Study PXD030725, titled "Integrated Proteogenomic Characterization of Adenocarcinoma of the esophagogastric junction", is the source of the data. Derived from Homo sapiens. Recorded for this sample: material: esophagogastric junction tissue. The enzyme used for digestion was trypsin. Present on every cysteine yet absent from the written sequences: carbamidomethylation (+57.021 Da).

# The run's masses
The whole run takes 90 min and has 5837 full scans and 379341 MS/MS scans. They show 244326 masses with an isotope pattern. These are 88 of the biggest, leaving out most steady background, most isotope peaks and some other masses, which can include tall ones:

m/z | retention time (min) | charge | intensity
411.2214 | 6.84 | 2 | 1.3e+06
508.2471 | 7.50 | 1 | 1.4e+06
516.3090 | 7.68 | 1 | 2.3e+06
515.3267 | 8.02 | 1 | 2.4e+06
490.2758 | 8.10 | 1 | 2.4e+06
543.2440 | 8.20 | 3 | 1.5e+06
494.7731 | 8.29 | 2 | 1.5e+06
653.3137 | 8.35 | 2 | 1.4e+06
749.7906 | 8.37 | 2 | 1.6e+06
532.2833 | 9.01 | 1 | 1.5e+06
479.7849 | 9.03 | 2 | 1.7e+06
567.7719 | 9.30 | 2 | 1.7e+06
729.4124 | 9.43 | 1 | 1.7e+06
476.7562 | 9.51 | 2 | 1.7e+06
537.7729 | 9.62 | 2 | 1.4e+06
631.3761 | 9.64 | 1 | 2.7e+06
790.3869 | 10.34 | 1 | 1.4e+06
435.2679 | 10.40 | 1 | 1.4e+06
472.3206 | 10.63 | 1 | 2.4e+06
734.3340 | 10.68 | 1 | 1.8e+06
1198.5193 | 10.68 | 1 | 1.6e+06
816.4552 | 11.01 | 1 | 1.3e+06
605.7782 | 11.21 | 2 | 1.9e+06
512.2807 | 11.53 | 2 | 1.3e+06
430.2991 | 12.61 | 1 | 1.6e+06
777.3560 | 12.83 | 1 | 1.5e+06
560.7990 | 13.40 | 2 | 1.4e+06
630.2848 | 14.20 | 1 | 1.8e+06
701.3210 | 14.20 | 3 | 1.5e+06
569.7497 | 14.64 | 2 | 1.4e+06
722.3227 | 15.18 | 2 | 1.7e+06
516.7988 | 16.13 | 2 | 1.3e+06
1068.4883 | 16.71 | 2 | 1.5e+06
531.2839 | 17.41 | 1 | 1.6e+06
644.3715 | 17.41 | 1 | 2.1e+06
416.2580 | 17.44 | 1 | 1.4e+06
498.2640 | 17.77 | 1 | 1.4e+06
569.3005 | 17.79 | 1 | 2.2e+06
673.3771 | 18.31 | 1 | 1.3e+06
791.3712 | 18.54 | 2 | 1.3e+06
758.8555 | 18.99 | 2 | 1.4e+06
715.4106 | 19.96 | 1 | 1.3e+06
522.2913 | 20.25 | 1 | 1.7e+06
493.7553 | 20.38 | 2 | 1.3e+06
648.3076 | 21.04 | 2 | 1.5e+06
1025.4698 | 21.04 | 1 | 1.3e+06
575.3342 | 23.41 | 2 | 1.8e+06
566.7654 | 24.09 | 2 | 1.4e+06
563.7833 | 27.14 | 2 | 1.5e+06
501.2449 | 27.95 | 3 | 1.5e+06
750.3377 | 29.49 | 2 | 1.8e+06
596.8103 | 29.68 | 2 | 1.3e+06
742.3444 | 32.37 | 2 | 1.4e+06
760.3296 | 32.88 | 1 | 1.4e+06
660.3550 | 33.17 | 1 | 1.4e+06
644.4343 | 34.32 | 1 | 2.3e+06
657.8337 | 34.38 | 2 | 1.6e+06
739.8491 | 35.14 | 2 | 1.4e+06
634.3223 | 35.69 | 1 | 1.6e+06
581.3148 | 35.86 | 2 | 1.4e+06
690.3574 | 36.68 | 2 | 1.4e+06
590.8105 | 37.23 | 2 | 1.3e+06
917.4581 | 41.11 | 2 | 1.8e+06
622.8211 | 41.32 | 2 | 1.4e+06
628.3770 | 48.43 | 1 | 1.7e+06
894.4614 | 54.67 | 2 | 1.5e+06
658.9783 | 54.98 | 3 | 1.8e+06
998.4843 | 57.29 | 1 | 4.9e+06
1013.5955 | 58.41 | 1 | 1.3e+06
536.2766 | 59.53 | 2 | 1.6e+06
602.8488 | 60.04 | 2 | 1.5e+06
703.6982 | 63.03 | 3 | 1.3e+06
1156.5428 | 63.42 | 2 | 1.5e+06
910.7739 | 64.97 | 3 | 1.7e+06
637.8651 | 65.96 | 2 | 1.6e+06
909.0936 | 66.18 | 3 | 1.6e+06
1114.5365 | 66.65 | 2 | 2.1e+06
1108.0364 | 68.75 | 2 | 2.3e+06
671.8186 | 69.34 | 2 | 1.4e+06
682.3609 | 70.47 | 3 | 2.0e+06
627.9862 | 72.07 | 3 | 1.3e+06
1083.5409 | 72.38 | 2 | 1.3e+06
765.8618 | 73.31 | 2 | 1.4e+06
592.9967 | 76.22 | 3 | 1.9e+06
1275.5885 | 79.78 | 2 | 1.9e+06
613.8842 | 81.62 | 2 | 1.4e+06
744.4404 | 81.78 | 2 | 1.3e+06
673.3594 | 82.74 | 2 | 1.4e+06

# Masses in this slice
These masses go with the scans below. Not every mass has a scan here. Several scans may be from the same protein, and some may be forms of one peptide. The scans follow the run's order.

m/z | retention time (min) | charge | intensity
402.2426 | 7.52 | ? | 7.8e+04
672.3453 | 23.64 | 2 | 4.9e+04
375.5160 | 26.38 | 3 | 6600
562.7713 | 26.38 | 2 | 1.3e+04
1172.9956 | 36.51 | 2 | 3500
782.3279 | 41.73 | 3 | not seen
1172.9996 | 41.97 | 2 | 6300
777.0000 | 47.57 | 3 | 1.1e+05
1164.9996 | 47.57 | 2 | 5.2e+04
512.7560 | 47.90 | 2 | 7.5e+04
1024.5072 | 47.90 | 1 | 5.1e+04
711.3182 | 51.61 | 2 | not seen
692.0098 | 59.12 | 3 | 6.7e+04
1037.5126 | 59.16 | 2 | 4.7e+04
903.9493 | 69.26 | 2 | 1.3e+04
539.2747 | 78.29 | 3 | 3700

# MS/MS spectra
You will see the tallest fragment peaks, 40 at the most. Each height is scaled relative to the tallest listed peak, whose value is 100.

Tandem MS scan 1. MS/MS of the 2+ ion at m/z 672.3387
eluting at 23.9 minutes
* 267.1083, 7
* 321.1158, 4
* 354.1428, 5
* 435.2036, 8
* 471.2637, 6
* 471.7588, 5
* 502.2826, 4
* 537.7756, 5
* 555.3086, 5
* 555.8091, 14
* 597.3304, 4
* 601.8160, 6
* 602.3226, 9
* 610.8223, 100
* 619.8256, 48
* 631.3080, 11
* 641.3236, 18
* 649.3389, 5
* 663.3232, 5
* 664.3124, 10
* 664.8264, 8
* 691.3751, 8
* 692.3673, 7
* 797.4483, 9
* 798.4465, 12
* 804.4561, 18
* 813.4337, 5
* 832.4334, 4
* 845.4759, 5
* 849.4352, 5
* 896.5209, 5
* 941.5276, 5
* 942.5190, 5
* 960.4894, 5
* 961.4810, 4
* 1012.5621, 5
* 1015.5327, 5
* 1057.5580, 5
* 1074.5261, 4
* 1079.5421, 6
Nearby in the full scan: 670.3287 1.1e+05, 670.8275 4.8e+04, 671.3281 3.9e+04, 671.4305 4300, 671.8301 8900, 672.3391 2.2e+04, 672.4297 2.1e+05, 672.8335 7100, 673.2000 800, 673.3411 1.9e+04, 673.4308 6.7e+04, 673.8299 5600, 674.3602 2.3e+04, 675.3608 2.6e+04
Labelled peaks: 597.3304 y(5), 663.3232 parent-H2O++, 797.4483 y(7), 896.5209 y(8)
Peptide call: ESACVSIHEALK
Match probability: 60%
Could also be: nothing close
Source protein: Transmembrane emp24 domain-containing protein 7 (TMED7, Q9Y3B3) (or a close relative), if the peptide is right

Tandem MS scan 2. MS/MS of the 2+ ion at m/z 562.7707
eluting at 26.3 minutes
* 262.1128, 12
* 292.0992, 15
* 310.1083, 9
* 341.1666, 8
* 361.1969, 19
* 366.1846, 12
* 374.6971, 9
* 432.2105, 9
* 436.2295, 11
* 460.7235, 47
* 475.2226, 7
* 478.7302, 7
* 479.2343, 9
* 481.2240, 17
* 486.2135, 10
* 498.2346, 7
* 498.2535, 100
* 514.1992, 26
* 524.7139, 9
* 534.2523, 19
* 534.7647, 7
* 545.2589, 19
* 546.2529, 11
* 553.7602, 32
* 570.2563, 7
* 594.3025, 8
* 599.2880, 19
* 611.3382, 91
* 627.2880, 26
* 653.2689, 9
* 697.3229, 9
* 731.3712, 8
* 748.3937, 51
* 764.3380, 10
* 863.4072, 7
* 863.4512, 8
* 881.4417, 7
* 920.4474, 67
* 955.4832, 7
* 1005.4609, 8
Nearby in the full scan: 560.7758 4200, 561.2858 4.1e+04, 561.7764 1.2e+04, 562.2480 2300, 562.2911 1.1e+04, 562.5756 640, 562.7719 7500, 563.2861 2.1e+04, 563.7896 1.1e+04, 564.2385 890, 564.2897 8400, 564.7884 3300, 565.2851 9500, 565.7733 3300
Labelled peaks: 262.1128 b(3), 361.1969 y(2), 366.1846 y(5)-NH3++, 374.6971 y(5)++, 432.2105 y(6)++, 460.7235 y(7)++, 481.2240 y(3)-NH3, 498.2535 y(3), 514.1992 b(5), 534.2523 y(8)++, 553.7602 parent-H2O++, 594.3025 y(4)-NH3, 599.2880 a(6), 611.3382 y(4), 627.2880 b(6), 731.3712 y(5)-NH3, 748.3937 y(5), 764.3380 b(7), 863.4072 y(6), 920.4474 y(7)
Peptide call: GFGDHIHWR
Match probability: 99%
Could also be: nothing close
Source protein: Thioredoxin domain-containing protein 12 (TXNDC12, O95881)

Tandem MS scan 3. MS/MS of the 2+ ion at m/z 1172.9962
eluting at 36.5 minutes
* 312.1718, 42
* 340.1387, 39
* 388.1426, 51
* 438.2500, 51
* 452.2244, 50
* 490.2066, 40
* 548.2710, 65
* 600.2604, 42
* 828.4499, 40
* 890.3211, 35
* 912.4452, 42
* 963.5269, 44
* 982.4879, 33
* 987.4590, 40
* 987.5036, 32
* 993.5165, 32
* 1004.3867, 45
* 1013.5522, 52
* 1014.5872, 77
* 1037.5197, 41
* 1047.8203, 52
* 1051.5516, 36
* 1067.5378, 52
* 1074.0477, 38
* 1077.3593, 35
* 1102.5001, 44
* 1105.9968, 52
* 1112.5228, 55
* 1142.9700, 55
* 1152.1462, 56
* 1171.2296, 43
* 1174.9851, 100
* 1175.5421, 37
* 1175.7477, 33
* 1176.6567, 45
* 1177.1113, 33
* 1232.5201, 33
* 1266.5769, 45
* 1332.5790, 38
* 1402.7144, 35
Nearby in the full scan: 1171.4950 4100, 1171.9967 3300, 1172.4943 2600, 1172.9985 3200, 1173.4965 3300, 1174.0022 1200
Labelled peaks: 452.2244 b(4), 548.2710 y(5), 1102.5001 b(9), 1332.5790 b(11)
Peptide call: SHNLDM(+15.99)IQFTESCSMDQSAK
Match probability: 55%
Could also be: nothing close
Source protein: Cathepsin E (CTSE, P14091), if the peptide is right

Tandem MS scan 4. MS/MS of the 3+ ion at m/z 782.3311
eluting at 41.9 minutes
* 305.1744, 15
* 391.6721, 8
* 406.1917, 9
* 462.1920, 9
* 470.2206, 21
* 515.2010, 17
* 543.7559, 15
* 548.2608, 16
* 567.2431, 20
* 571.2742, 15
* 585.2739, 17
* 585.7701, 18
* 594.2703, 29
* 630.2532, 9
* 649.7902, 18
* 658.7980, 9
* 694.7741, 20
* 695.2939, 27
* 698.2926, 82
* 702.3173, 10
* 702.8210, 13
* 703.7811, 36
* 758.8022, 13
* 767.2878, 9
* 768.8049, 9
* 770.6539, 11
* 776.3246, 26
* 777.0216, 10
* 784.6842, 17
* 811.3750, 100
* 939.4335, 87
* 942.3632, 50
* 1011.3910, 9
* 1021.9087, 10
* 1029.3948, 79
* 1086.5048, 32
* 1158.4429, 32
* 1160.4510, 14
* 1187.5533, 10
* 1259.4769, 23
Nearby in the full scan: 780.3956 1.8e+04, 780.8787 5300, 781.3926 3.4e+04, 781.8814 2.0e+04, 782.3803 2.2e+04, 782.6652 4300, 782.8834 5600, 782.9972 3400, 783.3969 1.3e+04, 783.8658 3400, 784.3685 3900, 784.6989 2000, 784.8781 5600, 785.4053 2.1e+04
Labelled peaks: 391.6721 y(7)++, 406.1917 b(7)++, 470.2206 b(8)++, 515.2010 y(9)++, 543.7559 b(9)++, 548.2608 y(5), 567.2431 b(5), 585.2739 b(10)-H2O++, 585.7701 b(10)-NH3++, 594.2703 b(10)++, 630.2532 y(11)++, 649.7902 b(11)-H2O++, 658.7980 b(11)++, 694.7741 y(12)-H2O++, 695.2939 y(6), 698.2926 b(6), 702.3173 b(12)++, 702.8210 b(12)++ iso1, 703.7811 y(12)++, 758.8022 y(13)-H2O++, 776.3246 parent-H2O+++, 811.3750 b(7), 939.4335 b(8), 942.3632 y(8), 1011.3910 y(9)-H2O, 1029.3948 y(9), 1086.5048 b(9), 1158.4429 y(10), 1187.5533 b(10), 1259.4769 y(11)
Peptide call: SHNLDMIQFTESCSM(+15.99)DQSAK
Match probability: 99%
Could also be: nothing close
Source protein: Cathepsin E (CTSE, P14091)

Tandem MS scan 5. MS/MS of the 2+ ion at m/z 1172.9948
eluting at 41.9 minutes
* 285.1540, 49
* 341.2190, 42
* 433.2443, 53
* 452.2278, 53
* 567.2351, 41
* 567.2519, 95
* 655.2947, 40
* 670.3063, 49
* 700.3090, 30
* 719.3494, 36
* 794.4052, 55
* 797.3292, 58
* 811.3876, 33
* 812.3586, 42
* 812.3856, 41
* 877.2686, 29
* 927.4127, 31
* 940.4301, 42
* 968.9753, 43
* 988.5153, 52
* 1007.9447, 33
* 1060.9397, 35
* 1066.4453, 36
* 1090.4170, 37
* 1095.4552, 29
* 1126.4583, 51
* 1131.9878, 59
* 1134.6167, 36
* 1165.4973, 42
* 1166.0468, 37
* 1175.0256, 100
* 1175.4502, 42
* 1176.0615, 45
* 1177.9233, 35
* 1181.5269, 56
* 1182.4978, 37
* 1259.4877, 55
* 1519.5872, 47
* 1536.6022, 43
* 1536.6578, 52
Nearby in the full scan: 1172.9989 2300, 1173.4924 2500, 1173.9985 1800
The same neutral mass as scan 4, at another charge and at about the same time. The peaks in common include that scan's b(5), b(7) and y(11).
Labelled peaks: 433.2443 y(4), 452.2278 b(4), 567.2519 b(5), 811.3876 b(7), 1060.9397 y(18)++, 1259.4877 y(11)
Peptide call: SHNLDMIQFTESCSM(+15.99)DQSAK
Match probability: 90%
Could also be: nothing close
Source protein: Cathepsin E (CTSE, P14091)

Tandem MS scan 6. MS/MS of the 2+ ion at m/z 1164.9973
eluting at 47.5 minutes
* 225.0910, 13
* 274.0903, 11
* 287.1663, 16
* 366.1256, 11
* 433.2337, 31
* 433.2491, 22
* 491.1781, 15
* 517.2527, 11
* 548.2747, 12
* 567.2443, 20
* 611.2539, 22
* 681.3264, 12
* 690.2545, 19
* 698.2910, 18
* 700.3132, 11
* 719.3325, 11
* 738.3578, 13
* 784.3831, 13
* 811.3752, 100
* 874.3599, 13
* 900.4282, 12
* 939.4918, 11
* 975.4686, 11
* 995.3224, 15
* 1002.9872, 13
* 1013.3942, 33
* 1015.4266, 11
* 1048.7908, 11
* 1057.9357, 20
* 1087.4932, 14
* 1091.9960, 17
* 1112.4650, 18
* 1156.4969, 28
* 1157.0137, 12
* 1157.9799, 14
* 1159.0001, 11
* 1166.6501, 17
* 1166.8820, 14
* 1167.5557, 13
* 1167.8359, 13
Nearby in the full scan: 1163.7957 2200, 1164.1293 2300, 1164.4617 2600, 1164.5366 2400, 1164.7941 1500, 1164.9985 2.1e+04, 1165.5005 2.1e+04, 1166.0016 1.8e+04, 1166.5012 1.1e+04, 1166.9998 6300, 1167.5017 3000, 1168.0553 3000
Against scan 4, the neutral mass is about 15.99 Da lighter. Recurring here: that scan's b(5), b(6), b(7) and y(5). Moved by the same mass: that scan's y(9) to 1013.3942.
Labelled peaks: 287.1663 y(3)-H2O, 433.2337 y(4), 548.2747 y(5), 567.2443 b(5), 698.2910 b(6), 811.3752 b(7), 1013.3942 y(9), 1112.4650 y(19)-H2O++, 1156.4969 parent-NH3++
Peptide call: SHNLDMIQFTESCSMDQSAK
Match probability: 90%
Could also be: nothing close
Source protein: Cathepsin E (CTSE, P14091)

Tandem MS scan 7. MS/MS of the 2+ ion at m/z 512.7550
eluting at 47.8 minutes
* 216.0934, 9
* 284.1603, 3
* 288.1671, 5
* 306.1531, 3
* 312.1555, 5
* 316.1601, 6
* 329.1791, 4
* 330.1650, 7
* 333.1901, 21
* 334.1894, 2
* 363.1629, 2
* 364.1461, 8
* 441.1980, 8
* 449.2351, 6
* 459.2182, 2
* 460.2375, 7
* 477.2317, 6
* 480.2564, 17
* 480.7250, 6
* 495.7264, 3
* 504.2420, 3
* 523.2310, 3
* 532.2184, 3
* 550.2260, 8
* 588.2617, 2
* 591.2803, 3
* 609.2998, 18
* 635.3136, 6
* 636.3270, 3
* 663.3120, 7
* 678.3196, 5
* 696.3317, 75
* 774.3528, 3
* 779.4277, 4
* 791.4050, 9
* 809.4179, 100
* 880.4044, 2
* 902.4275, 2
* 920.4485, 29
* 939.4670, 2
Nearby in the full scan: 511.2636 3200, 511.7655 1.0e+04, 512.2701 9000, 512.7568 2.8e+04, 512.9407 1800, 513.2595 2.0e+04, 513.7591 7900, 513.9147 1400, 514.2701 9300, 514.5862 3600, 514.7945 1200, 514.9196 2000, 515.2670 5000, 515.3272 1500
Labelled peaks: 216.0934 b(2), 312.1555 b(3)-NH3, 316.1601 y(2)-NH3, 329.1791 b(3), 330.1650 LSE internal, 333.1901 y(2), 364.1461 SEF internal, 460.2375 y(7)-H2O++, 477.2317 LSEF internal, 480.2564 y(3), 504.2420 parent-NH3++, 550.2260 SEFW internal, 609.2998 y(4), 678.3196 y(5)-H2O, 696.3317 y(5), 791.4050 y(6)-H2O, 809.4179 y(6), 920.4485 y(7)-NH3
Peptide call: SQLSEFWK
Match probability: 99%
Could also be: nothing close
Source protein: Cathepsin E (CTSE, P14091)

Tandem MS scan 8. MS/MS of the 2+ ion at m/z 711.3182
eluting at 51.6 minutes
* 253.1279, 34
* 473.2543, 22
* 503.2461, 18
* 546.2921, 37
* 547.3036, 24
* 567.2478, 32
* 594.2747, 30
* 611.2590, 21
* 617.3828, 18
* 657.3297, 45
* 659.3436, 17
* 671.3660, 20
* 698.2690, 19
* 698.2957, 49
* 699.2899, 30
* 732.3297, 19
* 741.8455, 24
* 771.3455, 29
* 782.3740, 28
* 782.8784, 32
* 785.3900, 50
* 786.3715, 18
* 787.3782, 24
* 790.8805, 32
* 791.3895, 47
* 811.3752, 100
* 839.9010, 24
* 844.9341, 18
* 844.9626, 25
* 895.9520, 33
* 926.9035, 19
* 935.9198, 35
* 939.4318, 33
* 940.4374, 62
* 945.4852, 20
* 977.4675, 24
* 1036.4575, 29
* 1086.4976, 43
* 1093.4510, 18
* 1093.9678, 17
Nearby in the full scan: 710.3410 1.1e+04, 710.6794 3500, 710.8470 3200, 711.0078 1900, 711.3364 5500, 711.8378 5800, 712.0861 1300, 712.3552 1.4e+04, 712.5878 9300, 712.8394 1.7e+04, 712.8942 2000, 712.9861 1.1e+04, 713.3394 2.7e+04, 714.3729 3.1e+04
Compared with scan 6, the neutral mass is about 907.36 Da lighter. Recurring here: scan 6's b(5), b(6) and b(7).
Labelled peaks: 567.2478 b(5), 594.2747 b(10)++, 611.2590 y(5), 698.2957 b(6), 811.3752 b(7), 939.4318 b(8), 1086.4976 b(9)
Peptide call: SHNLDMIQFTES
Match probability: 99%
Could also be: nothing close
Source protein: Cathepsin E (CTSE, P14091)

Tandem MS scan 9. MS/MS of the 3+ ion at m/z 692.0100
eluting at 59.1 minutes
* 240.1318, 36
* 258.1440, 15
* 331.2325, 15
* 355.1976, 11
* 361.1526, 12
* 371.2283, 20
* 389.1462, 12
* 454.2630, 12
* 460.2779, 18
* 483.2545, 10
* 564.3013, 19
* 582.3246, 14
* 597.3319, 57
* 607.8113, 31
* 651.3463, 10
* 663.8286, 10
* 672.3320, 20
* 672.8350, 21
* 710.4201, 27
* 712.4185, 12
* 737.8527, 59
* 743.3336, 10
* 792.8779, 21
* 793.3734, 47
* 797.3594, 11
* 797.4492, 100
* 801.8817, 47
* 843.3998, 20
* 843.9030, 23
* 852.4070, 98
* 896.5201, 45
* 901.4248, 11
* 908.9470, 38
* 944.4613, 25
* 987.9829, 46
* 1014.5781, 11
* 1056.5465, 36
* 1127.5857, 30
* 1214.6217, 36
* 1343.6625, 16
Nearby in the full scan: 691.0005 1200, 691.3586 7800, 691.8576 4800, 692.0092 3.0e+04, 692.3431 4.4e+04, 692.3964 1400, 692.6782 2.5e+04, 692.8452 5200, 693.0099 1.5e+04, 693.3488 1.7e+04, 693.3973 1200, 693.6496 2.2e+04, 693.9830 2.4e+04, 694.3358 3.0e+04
Labelled peaks: 240.1318 b(3)-H2O, 258.1440 b(3), 331.2325 y(3), 361.1526 TQM internal, 371.2283 b(4), 389.1462 QME internal, 454.2630 b(5)-H2O, 460.2779 y(4), 564.3013 y(10)++, 582.3246 b(6)-H2O, 597.3319 y(5), 607.8113 y(11)++, 672.3320 y(12)++, 672.8350 y(12)++ iso1, 710.4201 y(6), 737.8527 y(13)++, 792.8779 y(14)-H2O++, 793.3734 y(14)-NH3++, 797.4492 y(7), 801.8817 y(14)++, 852.4070 y(15)++, 896.5201 y(8), 908.9470 y(16)++, 944.4613 y(17)++, 987.9829 y(18)++, 1056.5465 y(9), 1127.5857 y(10), 1214.6217 y(11), 1343.6625 y(12)
Peptide call: VSALTQMESACVSIHEALK
Match probability: 99%
Could also be: nothing close
Source protein: Transmembrane emp24 domain-containing protein 7 (TMED7, Q9Y3B3) (or a close relative)

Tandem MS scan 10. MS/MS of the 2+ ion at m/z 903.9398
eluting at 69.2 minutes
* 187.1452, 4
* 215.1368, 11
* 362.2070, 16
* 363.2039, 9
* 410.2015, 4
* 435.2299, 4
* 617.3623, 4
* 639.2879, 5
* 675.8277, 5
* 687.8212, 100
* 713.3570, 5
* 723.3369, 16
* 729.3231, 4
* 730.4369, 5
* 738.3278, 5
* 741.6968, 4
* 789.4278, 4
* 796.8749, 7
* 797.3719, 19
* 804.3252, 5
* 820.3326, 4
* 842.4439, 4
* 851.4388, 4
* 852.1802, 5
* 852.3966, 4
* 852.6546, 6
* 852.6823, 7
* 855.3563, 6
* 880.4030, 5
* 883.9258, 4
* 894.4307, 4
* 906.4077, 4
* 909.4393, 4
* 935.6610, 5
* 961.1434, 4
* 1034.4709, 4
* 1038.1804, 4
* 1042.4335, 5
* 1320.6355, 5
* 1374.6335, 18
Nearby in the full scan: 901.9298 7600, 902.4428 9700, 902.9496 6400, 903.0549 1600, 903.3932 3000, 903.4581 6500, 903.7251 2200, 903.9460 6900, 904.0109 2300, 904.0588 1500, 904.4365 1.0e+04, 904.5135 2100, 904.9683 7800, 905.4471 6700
Labelled peaks: 187.1452 a(2), 215.1368 b(2), 362.2070 b(3), 410.2015 PPNT internal, 639.2879 y(11)++, 687.8212 y(12)++, 723.3369 y(13)++, 796.8749 y(14)++, 842.4439 b(8), 1374.6335 y(12)
Peptide call: TIFAPPNTSDMEAVWK
Match probability: 85%
Could also be: nothing close
Source protein: Vesicle-associated membrane protein-associated protein A (VAPA, Q9P0L0)

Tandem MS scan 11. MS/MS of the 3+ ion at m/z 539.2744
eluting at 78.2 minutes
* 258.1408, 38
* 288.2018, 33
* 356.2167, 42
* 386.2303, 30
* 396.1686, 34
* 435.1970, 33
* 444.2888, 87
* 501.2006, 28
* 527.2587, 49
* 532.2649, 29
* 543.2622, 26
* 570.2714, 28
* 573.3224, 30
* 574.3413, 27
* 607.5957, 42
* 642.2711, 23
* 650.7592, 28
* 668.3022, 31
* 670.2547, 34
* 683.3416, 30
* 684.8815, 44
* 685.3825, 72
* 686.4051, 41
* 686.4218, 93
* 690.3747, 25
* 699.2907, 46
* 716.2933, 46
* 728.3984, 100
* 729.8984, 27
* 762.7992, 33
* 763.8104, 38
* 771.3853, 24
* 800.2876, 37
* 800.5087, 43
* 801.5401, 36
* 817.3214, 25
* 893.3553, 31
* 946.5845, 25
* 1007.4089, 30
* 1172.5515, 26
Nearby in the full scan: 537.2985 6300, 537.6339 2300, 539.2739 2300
Labelled peaks: 356.2167 ILE internal, 444.2888 y(4), 527.2587 EHFI internal, 670.2547 b(6), 684.8815 y(12)++, 685.3825 y(12)++ iso1, 686.4218 y(6), 728.3984 y(13)++, 817.3214 b(7), 946.5845 y(8), 1172.5515 b(10)
Peptide call: CSGVEHFILEVIGR
Match probability: 90%
Could also be: nothing close
Source protein: Protein O-glucosyltransferase 1 (POGLUT1, Q8NBL1)

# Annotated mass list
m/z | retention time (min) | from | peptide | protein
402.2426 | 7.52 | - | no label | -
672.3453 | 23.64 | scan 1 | ESACVSIHEALK (uncertain) | TMED7 (or a close relative), if the peptide is right
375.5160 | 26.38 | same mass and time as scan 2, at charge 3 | GFGDHIHWR | TXNDC12
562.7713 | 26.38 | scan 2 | GFGDHIHWR | TXNDC12
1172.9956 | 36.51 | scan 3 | SHNLDM(+15.99)IQFTESCSMDQSAK (uncertain) | CTSE, if the peptide is right
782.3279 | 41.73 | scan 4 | SHNLDMIQFTESCSM(+15.99)DQSAK | CTSE
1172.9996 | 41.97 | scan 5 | SHNLDMIQFTESCSM(+15.99)DQSAK | CTSE
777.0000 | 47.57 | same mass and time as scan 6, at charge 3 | SHNLDMIQFTESCSMDQSAK | CTSE
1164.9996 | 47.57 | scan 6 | SHNLDMIQFTESCSMDQSAK | CTSE
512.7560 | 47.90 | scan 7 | SQLSEFWK | CTSE
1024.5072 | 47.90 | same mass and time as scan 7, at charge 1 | SQLSEFWK | CTSE
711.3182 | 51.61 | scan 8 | SHNLDMIQFTES | CTSE
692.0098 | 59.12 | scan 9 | VSALTQMESACVSIHEALK | TMED7 (or a close relative)
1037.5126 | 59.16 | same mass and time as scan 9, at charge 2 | VSALTQMESACVSIHEALK | TMED7 (or a close relative)
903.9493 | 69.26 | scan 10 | TIFAPPNTSDMEAVWK | VAPA
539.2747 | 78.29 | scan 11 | CSGVEHFILEVIGR | POGLUT1

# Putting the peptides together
- Scans 4, 5, 6, 7 and 8: 3 peptides of Cathepsin E (CTSE, P14091). These scans cover residues 40-67 of its 396 residues. Scan 3 may belong here too.